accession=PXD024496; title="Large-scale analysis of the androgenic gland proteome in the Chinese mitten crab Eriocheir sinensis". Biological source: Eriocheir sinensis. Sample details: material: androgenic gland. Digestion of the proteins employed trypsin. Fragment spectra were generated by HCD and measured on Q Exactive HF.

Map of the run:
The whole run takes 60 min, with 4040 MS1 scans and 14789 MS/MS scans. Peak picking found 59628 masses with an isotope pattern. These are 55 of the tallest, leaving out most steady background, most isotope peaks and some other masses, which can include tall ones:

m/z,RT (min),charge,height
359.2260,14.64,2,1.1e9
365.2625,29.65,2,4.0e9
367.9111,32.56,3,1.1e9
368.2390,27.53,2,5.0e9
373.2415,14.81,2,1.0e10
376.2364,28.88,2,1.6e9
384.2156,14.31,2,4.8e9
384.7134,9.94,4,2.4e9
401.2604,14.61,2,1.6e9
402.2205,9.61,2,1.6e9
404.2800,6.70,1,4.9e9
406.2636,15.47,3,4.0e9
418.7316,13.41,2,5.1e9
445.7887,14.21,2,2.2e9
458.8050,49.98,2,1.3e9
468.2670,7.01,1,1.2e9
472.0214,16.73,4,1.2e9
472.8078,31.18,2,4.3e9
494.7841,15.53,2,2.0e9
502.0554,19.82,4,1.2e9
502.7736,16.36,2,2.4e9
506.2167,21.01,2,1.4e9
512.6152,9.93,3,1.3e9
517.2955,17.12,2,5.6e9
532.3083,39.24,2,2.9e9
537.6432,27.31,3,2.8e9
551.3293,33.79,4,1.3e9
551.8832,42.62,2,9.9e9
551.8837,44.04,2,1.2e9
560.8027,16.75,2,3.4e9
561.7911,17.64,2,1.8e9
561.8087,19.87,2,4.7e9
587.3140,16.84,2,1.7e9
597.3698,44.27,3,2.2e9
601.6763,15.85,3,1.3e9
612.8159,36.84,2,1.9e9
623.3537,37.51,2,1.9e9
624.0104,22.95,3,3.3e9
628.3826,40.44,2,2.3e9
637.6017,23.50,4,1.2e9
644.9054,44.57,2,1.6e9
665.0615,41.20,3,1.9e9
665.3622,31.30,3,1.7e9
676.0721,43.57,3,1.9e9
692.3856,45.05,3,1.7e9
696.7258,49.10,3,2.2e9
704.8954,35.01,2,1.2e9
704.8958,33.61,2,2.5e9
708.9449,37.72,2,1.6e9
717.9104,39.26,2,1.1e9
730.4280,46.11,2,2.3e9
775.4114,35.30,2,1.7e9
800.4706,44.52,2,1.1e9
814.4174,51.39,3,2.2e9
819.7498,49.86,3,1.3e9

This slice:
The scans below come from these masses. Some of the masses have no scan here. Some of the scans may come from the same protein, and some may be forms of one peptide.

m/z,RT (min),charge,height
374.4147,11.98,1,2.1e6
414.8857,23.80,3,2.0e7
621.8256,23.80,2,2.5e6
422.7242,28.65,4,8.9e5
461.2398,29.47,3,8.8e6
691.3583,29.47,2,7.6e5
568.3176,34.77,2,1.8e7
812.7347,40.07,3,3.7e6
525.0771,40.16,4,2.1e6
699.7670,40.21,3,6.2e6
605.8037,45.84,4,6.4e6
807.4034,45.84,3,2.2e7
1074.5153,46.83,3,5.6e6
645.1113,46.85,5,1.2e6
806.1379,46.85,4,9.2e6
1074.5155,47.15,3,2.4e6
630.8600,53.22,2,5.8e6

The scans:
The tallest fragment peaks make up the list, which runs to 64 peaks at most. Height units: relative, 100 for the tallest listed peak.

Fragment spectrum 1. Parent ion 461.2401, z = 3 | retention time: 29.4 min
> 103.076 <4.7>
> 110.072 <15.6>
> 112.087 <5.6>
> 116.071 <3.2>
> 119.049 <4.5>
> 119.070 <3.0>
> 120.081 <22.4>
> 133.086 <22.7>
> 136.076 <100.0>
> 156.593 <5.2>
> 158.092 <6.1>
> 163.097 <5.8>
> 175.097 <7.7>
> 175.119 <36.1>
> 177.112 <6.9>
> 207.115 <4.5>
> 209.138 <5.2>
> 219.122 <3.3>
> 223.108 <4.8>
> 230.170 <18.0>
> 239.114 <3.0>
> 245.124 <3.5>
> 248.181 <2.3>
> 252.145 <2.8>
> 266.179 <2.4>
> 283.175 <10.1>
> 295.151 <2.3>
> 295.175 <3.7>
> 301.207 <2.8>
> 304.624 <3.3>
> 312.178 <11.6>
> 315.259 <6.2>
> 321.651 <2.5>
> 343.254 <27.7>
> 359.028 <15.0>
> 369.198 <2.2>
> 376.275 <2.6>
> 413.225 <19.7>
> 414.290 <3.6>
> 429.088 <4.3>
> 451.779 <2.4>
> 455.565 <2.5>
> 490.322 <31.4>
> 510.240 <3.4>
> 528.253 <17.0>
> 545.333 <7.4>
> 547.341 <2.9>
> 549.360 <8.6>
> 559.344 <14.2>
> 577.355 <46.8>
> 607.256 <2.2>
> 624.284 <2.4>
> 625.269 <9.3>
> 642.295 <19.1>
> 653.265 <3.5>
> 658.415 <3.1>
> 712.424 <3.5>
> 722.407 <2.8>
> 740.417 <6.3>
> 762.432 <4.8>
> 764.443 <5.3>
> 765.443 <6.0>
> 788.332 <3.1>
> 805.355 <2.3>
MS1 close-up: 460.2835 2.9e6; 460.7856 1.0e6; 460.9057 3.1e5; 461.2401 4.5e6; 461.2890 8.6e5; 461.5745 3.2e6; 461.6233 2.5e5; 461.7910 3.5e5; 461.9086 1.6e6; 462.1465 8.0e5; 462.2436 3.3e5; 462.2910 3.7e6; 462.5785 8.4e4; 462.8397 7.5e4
Ranking:
1. [TMT6plex]-LFSYNDTHR: firm, 99%
From: Catalase (I6LKQ4, Eriocheir sinensis)
Assignments:
- H immonium, 110.072
- R-NH3 immonium, 112.087
- F immonium, 120.081
- Y immonium, 136.076
- y2^2, 156.593
- y1-NH3, 158.092
- y1, 175.119
- y3^2, 207.115
- tag ion, 230.170
- internal TH, 239.114
- y2-NH3, 295.151
- y2, 312.178
- a1, 315.259
- y5^2, 321.651
- b1, 343.254
- y3, 413.225
- p-NH3^3, 455.565
- b2, 490.322
- y4-H2O, 510.240
- y4, 528.253
- a3, 549.360
- b3-H2O, 559.344
- b3, 577.355
- y5-H2O, 624.284
- y5-NH3, 625.269
- y5, 642.295
- a4, 712.424
- b4-H2O, 722.407
- b4, 740.417
- y6-NH3, 788.332
- y6, 805.355

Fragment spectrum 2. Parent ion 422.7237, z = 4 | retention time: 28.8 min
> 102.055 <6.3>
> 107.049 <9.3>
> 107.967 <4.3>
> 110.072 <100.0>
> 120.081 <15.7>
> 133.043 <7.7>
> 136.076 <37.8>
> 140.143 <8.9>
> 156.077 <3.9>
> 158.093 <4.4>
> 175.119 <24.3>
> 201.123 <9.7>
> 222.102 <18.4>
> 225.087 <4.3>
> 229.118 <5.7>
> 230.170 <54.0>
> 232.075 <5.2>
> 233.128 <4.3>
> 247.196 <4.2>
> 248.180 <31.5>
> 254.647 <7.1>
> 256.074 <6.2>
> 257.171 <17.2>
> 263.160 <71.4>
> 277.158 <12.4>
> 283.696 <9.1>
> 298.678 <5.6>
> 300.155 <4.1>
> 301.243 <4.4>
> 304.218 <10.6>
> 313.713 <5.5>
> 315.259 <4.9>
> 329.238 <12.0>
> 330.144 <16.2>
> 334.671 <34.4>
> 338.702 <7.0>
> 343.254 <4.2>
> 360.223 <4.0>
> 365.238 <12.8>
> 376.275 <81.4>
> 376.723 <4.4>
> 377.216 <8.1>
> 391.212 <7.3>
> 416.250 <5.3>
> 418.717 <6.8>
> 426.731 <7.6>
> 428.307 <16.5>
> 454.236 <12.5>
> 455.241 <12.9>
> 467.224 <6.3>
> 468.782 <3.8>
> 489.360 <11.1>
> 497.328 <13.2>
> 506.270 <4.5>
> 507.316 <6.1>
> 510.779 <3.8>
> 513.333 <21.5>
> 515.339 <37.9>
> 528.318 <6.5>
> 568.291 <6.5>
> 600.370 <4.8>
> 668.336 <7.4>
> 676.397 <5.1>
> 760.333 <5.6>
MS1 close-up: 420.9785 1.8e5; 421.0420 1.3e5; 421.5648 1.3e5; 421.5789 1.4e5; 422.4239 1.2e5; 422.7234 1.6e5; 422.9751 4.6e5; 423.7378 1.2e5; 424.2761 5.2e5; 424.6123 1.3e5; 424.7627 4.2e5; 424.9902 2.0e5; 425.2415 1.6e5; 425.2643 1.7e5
Ranking:
1. [TMT6plex]-WHDIAC[Carbamidomethyl]YHK[TMT6plex]: firm, 99%
From: C-type lectin H (A0A1I9WIP1, Eriocheir sinensis)
Assignments:
- H immonium, 110.072
- C(cam) immonium, 133.043
- Y immonium, 136.076
- internal DI-CO, 201.123
- internal DI, 229.118
- tag ion, 230.170
- internal AC[Carbamidomethyl], 232.075
- y2^2, 257.171
- b2^2, 277.158
- internal DIA, 300.155
- b3^2, 334.671
- y3^2, 338.702
- y1, 376.275
- b4^2, 391.212
- b1, 416.250
- y4^2, 418.717
- b5^2, 426.731
- y5^2, 454.236
- y6^2, 510.779
- y2, 513.333
- y7^2, 568.291
- b3, 668.336
- y3, 676.397

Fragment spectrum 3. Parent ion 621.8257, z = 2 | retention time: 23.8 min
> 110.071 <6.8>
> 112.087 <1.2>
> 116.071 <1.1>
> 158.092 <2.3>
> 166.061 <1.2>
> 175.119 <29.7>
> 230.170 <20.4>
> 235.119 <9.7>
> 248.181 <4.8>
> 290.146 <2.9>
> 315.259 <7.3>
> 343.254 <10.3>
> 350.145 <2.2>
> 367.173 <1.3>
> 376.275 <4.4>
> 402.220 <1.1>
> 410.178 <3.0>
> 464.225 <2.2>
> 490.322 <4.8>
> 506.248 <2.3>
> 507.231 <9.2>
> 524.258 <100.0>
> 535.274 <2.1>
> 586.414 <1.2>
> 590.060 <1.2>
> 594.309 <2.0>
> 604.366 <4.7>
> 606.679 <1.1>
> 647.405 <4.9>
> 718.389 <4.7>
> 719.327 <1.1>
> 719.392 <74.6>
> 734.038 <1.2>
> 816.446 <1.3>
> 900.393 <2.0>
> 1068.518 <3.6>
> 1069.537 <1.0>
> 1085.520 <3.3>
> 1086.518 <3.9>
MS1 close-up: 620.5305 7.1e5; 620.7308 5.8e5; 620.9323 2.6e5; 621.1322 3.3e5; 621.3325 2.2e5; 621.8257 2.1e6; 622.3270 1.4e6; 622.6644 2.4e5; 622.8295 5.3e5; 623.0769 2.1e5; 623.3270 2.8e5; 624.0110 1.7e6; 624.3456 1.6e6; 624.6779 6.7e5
Ranking:
1. [TMT6plex]-LFNDPHDR: firm, 98%
From: Glycogen [starch] synthase (A0A6S4HKC6, Eriocheir sinensis)
Assignments:
- H immonium, 110.071
- R-NH3 immonium, 112.087
- y1-NH3, 158.092
- y1, 175.119
- tag ion, 230.170
- internal PH, 235.119
- y2, 290.146
- a1, 315.259
- b1, 343.254
- internal DPH, 350.145
- y3-NH3, 410.178
- b2, 490.322
- y4-H2O, 506.248
- y4-NH3, 507.231
- y4, 524.258
- b3, 604.366
- b4, 719.392
- b5, 816.446
- y7, 900.393

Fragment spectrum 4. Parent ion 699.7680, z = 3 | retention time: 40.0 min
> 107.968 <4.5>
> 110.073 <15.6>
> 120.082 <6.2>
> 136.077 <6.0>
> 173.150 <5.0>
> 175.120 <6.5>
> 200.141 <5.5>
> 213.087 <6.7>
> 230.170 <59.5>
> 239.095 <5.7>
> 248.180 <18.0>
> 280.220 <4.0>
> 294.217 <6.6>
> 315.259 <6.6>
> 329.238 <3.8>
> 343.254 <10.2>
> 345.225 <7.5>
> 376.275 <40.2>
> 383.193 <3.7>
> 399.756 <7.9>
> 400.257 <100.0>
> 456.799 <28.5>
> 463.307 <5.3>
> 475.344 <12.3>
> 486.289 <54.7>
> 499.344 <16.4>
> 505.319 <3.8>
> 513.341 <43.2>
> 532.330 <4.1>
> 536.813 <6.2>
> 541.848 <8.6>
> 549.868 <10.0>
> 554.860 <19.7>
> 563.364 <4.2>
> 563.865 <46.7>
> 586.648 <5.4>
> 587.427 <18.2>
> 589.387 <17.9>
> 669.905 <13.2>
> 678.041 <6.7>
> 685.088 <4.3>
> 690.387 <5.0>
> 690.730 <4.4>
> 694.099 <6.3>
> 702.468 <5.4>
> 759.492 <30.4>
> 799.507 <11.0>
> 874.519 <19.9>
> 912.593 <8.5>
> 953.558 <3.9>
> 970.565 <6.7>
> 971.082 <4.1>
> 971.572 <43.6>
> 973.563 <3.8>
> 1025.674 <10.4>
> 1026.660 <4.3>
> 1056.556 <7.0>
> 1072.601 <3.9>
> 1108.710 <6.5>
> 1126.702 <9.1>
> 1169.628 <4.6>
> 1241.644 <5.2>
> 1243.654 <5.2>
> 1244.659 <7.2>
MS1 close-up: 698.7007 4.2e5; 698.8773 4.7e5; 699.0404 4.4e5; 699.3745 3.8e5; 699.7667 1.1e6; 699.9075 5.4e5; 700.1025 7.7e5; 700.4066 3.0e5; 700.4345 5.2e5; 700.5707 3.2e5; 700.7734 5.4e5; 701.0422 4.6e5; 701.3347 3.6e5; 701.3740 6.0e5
Ranking:
1. [TMT6plex]-K[TMT6plex]PDIITPN[Deamidated]GLNVK[TMT6plex]: firm, 99%
From: Glycogen [starch] synthase (A0A6S4HKC6, Eriocheir sinensis)
Assignments:
- internal PD, 213.087
- tag ion, 230.170
- b1^2, 294.217
- y1, 376.275
- internal PN[Deamidated]GL, 383.193
- b3^2, 400.257
- b4^2, 456.799
- y2, 475.344
- y7^2, 486.289
- b5^2, 513.341
- y8^2, 536.813
- b6-H2O^2, 554.860
- b6^2, 563.865
- b1, 587.427
- y3, 589.387
- b8^2, 669.905
- p-NH3^3, 694.099
- y4, 702.468
- y5, 759.492
- b3, 799.507
- y6, 874.519
- b4, 912.593
- y7, 971.572
- b5, 1025.674
- b6-H2O, 1108.710

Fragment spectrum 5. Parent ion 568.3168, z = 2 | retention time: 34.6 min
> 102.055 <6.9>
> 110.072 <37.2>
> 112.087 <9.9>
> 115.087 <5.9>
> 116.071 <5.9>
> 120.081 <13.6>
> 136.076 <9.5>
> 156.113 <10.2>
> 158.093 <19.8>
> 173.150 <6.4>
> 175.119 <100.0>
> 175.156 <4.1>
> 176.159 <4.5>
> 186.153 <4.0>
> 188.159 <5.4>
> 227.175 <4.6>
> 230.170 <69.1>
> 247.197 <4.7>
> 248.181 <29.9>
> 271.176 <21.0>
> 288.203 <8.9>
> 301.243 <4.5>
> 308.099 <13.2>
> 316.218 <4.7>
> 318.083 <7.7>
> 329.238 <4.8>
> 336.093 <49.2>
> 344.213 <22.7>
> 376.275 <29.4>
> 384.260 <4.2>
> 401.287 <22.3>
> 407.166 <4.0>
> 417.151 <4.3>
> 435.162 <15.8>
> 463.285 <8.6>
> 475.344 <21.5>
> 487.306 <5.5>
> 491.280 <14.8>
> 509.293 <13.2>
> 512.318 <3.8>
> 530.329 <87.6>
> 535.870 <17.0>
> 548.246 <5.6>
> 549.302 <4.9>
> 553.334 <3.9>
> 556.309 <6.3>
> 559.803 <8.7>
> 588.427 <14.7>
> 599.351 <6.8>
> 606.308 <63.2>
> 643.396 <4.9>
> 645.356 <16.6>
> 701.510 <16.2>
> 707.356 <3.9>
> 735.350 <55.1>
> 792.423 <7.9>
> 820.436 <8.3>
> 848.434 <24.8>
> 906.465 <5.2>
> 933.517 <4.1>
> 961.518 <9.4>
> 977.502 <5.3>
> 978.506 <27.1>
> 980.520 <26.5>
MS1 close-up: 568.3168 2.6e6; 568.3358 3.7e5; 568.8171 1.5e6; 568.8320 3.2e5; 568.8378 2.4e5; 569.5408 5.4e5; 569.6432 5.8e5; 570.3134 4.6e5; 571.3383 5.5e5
Ranking:
1. [TMT6plex]-NFN[Deamidated]EILR: firm, 99%
From: 1-Cys peroxiredoxin (PRX6, C5H3W2, Eriocheir sinensis)
Assignments:
- E immonium, 102.055
- R-NH3 immonium, 112.087
- F immonium, 120.081
- y1-NH3, 158.093
- y1, 175.119
- internal IL, 227.175
- tag ion, 230.170
- y2-NH3, 271.176
- y2, 288.203
- a1, 316.218
- b1, 344.213
- y3-NH3, 384.260
- y3, 401.287
- a2, 463.285
- b2, 491.280
- y4-H2O, 512.318
- y4, 530.329
- p-NH3^2, 559.803
- b3, 606.308
- y5, 645.356
- a4, 707.356
- b4, 735.350
- y6, 792.423
- a5, 820.436
- b5, 848.434
- b6, 961.518

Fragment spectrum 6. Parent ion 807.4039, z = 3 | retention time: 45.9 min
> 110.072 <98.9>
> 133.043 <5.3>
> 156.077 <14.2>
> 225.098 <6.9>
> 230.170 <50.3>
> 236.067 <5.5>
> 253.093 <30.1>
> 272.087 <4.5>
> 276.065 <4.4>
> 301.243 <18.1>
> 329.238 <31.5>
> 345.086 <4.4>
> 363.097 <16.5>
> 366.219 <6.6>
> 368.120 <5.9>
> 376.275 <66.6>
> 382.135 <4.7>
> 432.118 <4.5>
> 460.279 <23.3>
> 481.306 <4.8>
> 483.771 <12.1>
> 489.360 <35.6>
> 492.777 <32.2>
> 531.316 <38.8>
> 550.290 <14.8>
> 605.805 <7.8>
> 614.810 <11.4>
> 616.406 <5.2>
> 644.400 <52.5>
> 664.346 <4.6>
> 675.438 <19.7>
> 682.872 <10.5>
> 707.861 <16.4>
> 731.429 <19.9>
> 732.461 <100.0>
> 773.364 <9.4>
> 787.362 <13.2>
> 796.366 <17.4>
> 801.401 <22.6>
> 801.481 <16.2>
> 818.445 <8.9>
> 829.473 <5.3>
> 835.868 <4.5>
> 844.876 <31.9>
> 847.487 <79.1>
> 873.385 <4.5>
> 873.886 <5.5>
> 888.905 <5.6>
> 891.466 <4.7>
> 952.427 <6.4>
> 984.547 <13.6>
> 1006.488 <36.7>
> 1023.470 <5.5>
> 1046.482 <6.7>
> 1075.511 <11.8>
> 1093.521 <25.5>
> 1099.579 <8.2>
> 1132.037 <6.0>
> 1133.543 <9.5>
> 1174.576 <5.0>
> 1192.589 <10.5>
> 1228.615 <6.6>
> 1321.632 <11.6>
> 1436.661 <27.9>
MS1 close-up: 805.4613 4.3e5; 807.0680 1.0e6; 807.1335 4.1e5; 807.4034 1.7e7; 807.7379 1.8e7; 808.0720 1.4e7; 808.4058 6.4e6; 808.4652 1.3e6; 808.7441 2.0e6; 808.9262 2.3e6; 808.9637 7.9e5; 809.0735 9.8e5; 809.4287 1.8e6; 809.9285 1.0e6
Ranking:
1. [TMT6plex]-VMAISC[Carbamidomethyl]DSVEDHN[Deamidated]GWIK[TMT6plex]: firm, 99%
From: 1-Cys peroxiredoxin (PRX6, C5H3W2, Eriocheir sinensis)
Assignments:
- H immonium, 110.072
- C(cam) immonium, 133.043
- internal DH-CO, 225.098
- tag ion, 230.170
- internal DH, 253.093
- internal C[Carbamidomethyl]D, 276.065
- a1, 301.243
- b1, 329.238
- internal SC[Carbamidomethyl]D-H2O, 345.086
- internal SC[Carbamidomethyl]D, 363.097
- internal DHN[Deamidated], 368.120
- y1, 376.275
- internal EDH, 382.135
- b2, 460.279
- y2, 489.360
- y6^2, 492.777
- b3, 531.316
- y7^2, 550.290
- y8-H2O^2, 605.805
- y8^2, 614.810
- a4, 616.406
- b4, 644.400
- y9^2, 664.346
- y3, 675.438
- y10^2, 707.861
- b5, 731.429
- y4, 732.461
- b12^2, 787.362
- p-H2O^3, 801.401
- b13-H2O^2, 835.868
- b13^2, 844.876
- y5, 847.487
- b14^2, 873.385
- b14^2 M+1, 873.886
- y13^2, 888.905
- b6, 891.466
- y6, 984.547
- b7, 1006.488
- y16^2, 1046.482
- b8-H2O, 1075.511
- b8, 1093.521
- y7, 1099.579
- b9-H2O, 1174.576
- b9, 1192.589
- y8, 1228.615
- b10, 1321.632
- b11, 1436.661

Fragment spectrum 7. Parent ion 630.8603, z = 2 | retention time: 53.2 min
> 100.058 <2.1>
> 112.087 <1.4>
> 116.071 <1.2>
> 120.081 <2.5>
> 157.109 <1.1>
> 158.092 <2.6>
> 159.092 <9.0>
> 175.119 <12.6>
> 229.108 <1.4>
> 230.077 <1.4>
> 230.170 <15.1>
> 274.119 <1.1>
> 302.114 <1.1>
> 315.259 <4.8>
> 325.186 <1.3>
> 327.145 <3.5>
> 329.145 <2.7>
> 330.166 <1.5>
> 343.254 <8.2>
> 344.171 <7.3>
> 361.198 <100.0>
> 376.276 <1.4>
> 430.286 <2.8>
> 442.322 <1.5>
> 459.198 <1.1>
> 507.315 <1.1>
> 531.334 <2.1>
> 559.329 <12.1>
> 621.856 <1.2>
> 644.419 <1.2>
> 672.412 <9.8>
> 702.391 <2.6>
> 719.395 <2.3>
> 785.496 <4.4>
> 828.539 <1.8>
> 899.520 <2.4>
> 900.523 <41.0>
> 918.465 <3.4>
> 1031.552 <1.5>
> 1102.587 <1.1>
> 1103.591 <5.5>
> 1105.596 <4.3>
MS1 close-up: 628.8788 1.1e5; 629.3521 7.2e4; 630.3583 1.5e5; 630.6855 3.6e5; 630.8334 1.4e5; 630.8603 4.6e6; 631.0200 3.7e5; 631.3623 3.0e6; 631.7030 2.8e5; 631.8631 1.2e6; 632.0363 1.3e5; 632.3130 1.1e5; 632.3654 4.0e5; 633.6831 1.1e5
Ranking:
1. [TMT6plex]-LSELLDWR: firm, 99%
From: Glycogen [starch] synthase (A0A6S4HKC6, Eriocheir sinensis)
Assignments:
- R-NH3 immonium, 112.087
- y1-H2O, 157.109
- y1-NH3, 158.092
- W immonium, 159.092
- y1, 175.119
- tag ion, 230.170
- internal DW-CO, 274.119
- internal DW, 302.114
- a1, 315.259
- internal SEL, 330.166
- b1, 343.254
- y2-NH3, 344.171
- y2, 361.198
- b2, 430.286
- y3-NH3, 459.198
- a3, 531.334
- b3, 559.329
- p-H2O^2, 621.856
- a4, 644.419
- b4, 672.412
- y5, 702.391
- b5, 785.496
- b6, 900.523
- y7, 918.465

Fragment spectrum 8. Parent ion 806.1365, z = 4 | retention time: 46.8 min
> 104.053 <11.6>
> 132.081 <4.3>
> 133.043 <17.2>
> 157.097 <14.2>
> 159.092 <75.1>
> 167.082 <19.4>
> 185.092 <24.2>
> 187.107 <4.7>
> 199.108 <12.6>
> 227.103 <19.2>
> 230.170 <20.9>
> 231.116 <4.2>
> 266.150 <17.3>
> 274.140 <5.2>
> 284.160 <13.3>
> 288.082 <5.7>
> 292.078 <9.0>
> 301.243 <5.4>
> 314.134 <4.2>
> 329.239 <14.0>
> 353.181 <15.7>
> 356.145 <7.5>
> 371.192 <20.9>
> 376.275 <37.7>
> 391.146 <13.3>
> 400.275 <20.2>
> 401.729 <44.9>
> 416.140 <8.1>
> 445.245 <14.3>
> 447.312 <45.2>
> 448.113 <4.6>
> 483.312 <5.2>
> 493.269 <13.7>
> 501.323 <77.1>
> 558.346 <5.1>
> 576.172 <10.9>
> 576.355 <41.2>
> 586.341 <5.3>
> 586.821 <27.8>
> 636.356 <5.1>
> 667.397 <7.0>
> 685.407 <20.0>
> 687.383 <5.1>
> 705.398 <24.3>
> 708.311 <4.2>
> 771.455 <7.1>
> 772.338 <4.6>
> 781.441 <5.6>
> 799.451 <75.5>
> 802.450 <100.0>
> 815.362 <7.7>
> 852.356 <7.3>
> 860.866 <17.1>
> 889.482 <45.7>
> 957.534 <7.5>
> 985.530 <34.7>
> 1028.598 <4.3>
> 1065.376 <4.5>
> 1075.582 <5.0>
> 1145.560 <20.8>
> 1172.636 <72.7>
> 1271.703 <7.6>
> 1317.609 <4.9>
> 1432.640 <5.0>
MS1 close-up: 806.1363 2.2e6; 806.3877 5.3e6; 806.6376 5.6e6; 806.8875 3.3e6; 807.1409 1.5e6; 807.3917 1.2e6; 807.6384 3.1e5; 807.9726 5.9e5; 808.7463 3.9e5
Ranking:
1. [TMT6plex]-VATPSNWC[Carbamidomethyl]N[Deamidated]GDQC[Carbamidomethyl]MVVPSVSPEEAK[TMT6plex]: good, 95%
From: 1-Cys peroxiredoxin (PRX6, C5H3W2, Eriocheir sinensis)
Assignments:
- M immonium, 104.053
- C(cam) immonium, 133.043
- internal PS-CO, 157.097
- W immonium, 159.092
- internal PS-H2O, 167.082
- internal PS, 185.092
- internal SV, 187.107
- internal TP, 199.108
- internal PE, 227.103
- tag ion, 230.170
- internal MV, 231.116
- internal VPS-H2O, 266.150
- internal SVS, 274.140
- internal VPS, 284.160
- internal N[Deamidated]GD, 288.082
- internal C[Carbamidomethyl]M, 292.078
- a1, 301.243
- internal SPE, 314.134
- b1, 329.239
- internal PEE, 356.145
- internal PSVS, 371.192
- y1, 376.275
- internal C[Carbamidomethyl]MV, 391.146
- b2, 400.275
- y5^2, 401.729
- internal N[Deamidated]GDQ, 416.140
- y6^2, 445.245
- y2, 447.312
- internal C[Carbamidomethyl]N[Deamidated]GD, 448.113
- b3-H2O, 483.312
- b3, 501.323
- y3-H2O, 558.346
- y3, 576.355
- y9^2, 586.821
- y10^2, 636.356
- b5-H2O, 667.397
- b5, 685.407
- y4-H2O, 687.383
- y4, 705.398
- a6, 771.455
- b6-H2O, 781.441
- b6, 799.451
- y5, 802.450
- y6, 889.482
- a7, 957.534
- b7, 985.530
- y8, 1075.582
- b8, 1145.560
- y9, 1172.636
- y10, 1271.703
- b10, 1317.609
- b11, 1432.640

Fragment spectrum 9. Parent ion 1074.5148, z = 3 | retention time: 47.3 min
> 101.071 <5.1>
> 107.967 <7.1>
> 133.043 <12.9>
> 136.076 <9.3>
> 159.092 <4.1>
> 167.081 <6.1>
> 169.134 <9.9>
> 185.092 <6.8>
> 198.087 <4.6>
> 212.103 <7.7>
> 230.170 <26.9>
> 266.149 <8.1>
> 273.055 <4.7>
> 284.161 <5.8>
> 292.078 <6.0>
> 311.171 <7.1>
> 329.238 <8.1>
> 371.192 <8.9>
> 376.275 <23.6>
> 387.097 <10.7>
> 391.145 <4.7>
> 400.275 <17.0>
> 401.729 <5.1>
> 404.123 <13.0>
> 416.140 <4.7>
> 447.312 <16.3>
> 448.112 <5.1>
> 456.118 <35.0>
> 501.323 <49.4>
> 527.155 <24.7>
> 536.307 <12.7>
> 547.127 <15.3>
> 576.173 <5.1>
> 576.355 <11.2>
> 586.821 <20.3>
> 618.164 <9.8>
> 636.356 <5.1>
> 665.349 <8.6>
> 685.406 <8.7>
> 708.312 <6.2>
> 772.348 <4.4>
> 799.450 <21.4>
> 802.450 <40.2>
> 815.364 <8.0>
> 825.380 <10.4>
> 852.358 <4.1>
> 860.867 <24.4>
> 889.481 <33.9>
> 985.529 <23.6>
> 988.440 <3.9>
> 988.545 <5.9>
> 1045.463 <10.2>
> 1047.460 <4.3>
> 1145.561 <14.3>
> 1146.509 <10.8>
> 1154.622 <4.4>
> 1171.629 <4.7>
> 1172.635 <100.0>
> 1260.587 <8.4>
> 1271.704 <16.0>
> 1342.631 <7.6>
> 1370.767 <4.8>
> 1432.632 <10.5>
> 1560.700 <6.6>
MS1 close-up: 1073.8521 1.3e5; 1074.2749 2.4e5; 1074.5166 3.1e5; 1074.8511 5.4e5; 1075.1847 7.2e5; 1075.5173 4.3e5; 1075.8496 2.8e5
Same neutral mass as scan 8, in a different charge state. The peaks in common include scan 8's y3, y5, y5^2, y6, y9, y9^2, y10 and y10^2.
Ranking:
1. [TMT6plex]-VATPSNWC[Carbamidomethyl]N[Deamidated]GDQC[Carbamidomethyl]MVVPSVSPEEAK[TMT6plex]: firm, 99%
From: 1-Cys peroxiredoxin (PRX6, C5H3W2, Eriocheir sinensis)
Assignments:
- Q immonium, 101.071
- C(cam) immonium, 133.043
- W immonium, 159.092
- internal PS-H2O, 167.081
- internal PS, 185.092
- tag ion, 230.170
- internal VPS-H2O, 266.149
- internal VPS, 284.161
- internal C[Carbamidomethyl]M, 292.078
- b1, 329.238
- internal PSVS, 371.192
- y1, 376.275
- internal C[Carbamidomethyl]MV, 391.145
- b2, 400.275
- y5^2, 401.729
- internal DQC[Carbamidomethyl], 404.123
- internal N[Deamidated]GDQ, 416.140
- y2, 447.312
- internal C[Carbamidomethyl]N[Deamidated]GD, 448.112
- b3, 501.323
- y3, 576.355
- y9^2, 586.821
- y10^2, 636.356
- b5, 685.406
- b6, 799.450
- y5, 802.450
- y6, 889.481
- b7, 985.529
- y7, 988.545
- b8, 1145.561
- y9-H2O, 1154.622
- y9, 1172.635
- b9, 1260.587
- y10, 1271.704
- y11, 1370.767
- b11, 1432.632
- b12, 1560.700

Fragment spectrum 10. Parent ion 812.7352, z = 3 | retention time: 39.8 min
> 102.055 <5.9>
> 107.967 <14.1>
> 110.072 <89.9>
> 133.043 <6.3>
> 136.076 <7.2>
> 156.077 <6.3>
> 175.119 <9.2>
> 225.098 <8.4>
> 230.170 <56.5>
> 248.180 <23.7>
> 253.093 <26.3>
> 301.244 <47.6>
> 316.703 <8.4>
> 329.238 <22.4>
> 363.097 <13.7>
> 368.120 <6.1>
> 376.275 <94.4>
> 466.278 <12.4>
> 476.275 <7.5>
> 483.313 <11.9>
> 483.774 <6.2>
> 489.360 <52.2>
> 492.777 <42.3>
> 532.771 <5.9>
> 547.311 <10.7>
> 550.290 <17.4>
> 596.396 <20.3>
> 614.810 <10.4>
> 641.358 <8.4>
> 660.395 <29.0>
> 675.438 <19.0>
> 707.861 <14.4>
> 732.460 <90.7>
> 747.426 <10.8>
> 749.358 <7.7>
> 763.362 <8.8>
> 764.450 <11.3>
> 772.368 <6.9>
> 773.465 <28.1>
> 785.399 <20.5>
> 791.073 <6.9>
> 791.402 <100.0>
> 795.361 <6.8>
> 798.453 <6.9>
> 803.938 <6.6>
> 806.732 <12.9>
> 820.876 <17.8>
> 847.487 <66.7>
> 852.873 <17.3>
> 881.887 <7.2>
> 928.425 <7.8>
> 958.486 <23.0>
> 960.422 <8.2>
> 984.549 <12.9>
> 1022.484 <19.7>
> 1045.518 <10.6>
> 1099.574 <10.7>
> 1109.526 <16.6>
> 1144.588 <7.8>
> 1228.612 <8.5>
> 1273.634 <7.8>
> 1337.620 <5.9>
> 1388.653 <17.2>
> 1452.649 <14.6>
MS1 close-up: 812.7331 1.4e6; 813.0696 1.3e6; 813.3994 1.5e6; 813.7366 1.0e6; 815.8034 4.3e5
Against scan 6, this peptide measures about 15.99 Da heavier. Recurring here: that scan's y5, y6, y6^2, y7, y7^2, y8, y8^2 and y10^2. Moved by the same mass: that scan's b2 to 476.275, b3 to 547.311, b4 to 660.395, b5 to 747.426, b7 to 1022.484.
Ranking:
1. [TMT6plex]-VM[Oxidation]AISC[Carbamidomethyl]DSVEDHN[Deamidated]GWIK[TMT6plex]: firm, 99%
From: 1-Cys peroxiredoxin (PRX6, C5H3W2, Eriocheir sinensis)
Assignments:
- E immonium, 102.055
- H immonium, 110.072
- C(cam) immonium, 133.043
- internal DH-CO, 225.098
- tag ion, 230.170
- internal DH, 253.093
- a1, 301.244
- b1, 329.238
- internal SC[Carbamidomethyl]D, 363.097
- internal DHN[Deamidated], 368.120
- y1, 376.275
- b2, 476.275
- b3-CH4SO, 483.313
- y2, 489.360
- y6^2, 492.777
- b3, 547.311
- y7^2, 550.290
- b4-CH4SO, 596.396
- y8^2, 614.810
- b4, 660.395
- y3, 675.438
- y10^2, 707.861
- y4, 732.460
- b5, 747.426
- p-CH4SO^3, 791.402
- b12^2, 795.361
- p-H2O^3, 806.732
- y5, 847.487
- b13^2, 852.873
- b7-CH4SO, 958.486
- y6, 984.549
- b7, 1022.484
- b8-CH4SO, 1045.518
- y7, 1099.574
- b8, 1109.526
- b9-CH4SO, 1144.588
- y8, 1228.612
- b10-CH4SO, 1273.634
- b10, 1337.620
- b11-CH4SO, 1388.653
- b11, 1452.649

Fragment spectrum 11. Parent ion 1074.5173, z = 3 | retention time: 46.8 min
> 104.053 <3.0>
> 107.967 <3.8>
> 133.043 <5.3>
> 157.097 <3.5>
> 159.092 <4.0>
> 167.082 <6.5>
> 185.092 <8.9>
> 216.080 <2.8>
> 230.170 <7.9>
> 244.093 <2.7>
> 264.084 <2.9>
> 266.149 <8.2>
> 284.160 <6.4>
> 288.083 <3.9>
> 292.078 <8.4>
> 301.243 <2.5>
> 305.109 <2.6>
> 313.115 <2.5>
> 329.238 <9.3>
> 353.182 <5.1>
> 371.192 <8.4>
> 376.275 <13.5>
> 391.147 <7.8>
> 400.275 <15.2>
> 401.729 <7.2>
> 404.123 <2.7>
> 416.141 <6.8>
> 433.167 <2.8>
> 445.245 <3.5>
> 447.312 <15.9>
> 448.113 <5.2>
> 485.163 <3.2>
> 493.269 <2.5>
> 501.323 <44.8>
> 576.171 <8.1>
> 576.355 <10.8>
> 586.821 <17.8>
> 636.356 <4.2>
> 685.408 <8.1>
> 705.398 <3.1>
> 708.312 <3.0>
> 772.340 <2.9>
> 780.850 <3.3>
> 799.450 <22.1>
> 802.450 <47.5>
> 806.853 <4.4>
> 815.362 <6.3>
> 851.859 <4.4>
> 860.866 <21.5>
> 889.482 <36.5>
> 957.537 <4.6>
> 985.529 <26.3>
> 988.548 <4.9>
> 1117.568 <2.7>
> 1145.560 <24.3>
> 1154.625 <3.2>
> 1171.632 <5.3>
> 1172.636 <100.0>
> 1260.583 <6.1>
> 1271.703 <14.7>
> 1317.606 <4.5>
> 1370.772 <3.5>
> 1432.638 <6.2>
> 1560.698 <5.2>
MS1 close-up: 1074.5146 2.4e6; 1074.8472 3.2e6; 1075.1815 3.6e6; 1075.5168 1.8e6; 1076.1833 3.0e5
The same precursor as scan 9. Shared peaks include that scan's y5^2, y6, y7, y9, y9^2, y10, y10^2 and y11.
Ranking:
1. [TMT6plex]-VATPSNWC[Carbamidomethyl]N[Deamidated]GDQC[Carbamidomethyl]MVVPSVSPEEAK[TMT6plex]: firm, 99%
From: 1-Cys peroxiredoxin (PRX6, C5H3W2, Eriocheir sinensis)
Assignments:
- M immonium, 104.053
- C(cam) immonium, 133.043
- internal PS-CO, 157.097
- W immonium, 159.092
- internal PS-H2O, 167.082
- internal PS, 185.092
- tag ion, 230.170
- internal DQ, 244.093
- internal C[Carbamidomethyl]M-CO, 264.084
- internal VPS-H2O, 266.149
- internal VPS, 284.160
- internal N[Deamidated]GD, 288.083
- internal C[Carbamidomethyl]M, 292.078
- a1, 301.243
- b1, 329.238
- internal PSVS, 371.192
- y1, 376.275
- internal C[Carbamidomethyl]MV, 391.147
- b2, 400.275
- y5^2, 401.729
- internal DQC[Carbamidomethyl], 404.123
- internal N[Deamidated]GDQ, 416.141
- y6^2, 445.245
- y2, 447.312
- internal C[Carbamidomethyl]N[Deamidated]GD, 448.113
- b3, 501.323
- y3, 576.355
- y9^2, 586.821
- y10^2, 636.356
- b5, 685.408
- y4, 705.398
- b6, 799.450
- y5, 802.450
- y6, 889.482
- a7, 957.537
- b7, 985.529
- y7, 988.548
- a8, 1117.568
- b8, 1145.560
- y9-H2O, 1154.625
- y9, 1172.636
- b9, 1260.583
- y10, 1271.703
- b10, 1317.606
- y11, 1370.772
- b11, 1432.638
- b12, 1560.698

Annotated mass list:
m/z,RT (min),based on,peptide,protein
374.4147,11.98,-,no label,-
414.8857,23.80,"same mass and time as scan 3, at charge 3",[TMT6plex]-LFNDPHDR,Glycogen [starch] synthase (A0A6S4HKC6)
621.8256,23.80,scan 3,[TMT6plex]-LFNDPHDR,Glycogen [starch] synthase (A0A6S4HKC6)
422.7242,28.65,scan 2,[TMT6plex]-WHDIAC[Carbamidomethyl]YHK[TMT6plex],C-type lectin H (A0A1I9WIP1)
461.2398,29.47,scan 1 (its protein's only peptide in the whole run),[TMT6plex]-LFSYNDTHR,Catalase (I6LKQ4) (rests on one peptide)
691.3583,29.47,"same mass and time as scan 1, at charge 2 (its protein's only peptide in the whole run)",[TMT6plex]-LFSYNDTHR,Catalase (I6LKQ4) (rests on one peptide)
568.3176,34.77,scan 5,[TMT6plex]-NFN[Deamidated]EILR,PRX6
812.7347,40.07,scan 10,[TMT6plex]-VM[Oxidation]AISC[Carbamidomethyl]DSVEDHN[Deamidated]GWIK[TMT6plex],PRX6
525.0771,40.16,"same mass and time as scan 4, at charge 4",[TMT6plex]-K[TMT6plex]PDIITPN[Deamidated]GLNVK[TMT6plex],Glycogen [starch] synthase (A0A6S4HKC6)
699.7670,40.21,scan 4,[TMT6plex]-K[TMT6plex]PDIITPN[Deamidated]GLNVK[TMT6plex],Glycogen [starch] synthase (A0A6S4HKC6)
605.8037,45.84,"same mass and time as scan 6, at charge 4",[TMT6plex]-VMAISC[Carbamidomethyl]DSVEDHN[Deamidated]GWIK[TMT6plex],PRX6
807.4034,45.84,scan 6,[TMT6plex]-VMAISC[Carbamidomethyl]DSVEDHN[Deamidated]GWIK[TMT6plex],PRX6
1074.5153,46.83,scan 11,[TMT6plex]-VATPSNWC[Carbamidomethyl]N[Deamidated]GDQC[Carbamidomethyl]MVVPSVSPEEAK[TMT6plex],PRX6
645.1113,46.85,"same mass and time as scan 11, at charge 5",[TMT6plex]-VATPSNWC[Carbamidomethyl]N[Deamidated]GDQC[Carbamidomethyl]MVVPSVSPEEAK[TMT6plex],PRX6
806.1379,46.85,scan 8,[TMT6plex]-VATPSNWC[Carbamidomethyl]N[Deamidated]GDQC[Carbamidomethyl]MVVPSVSPEEAK[TMT6plex],PRX6
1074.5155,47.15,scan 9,[TMT6plex]-VATPSNWC[Carbamidomethyl]N[Deamidated]GDQC[Carbamidomethyl]MVVPSVSPEEAK[TMT6plex],PRX6
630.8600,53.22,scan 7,[TMT6plex]-LSELLDWR,Glycogen [starch] synthase (A0A6S4HKC6)

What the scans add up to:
- Scans 3, 4 and 7: 3 peptides of Glycogen [starch] synthase (A0A6S4HKC6, Eriocheir sinensis). These scans cover residues 282-294, 474-481 and 601-608 of its 697 residues.
- Scans 5, 6, 8, 9, 10 and 11: 3 peptides of 1-Cys peroxiredoxin (PRX6, C5H3W2, Eriocheir sinensis). These scans cover residues 65-81, 151-157 and 170-194 of its 219 residues.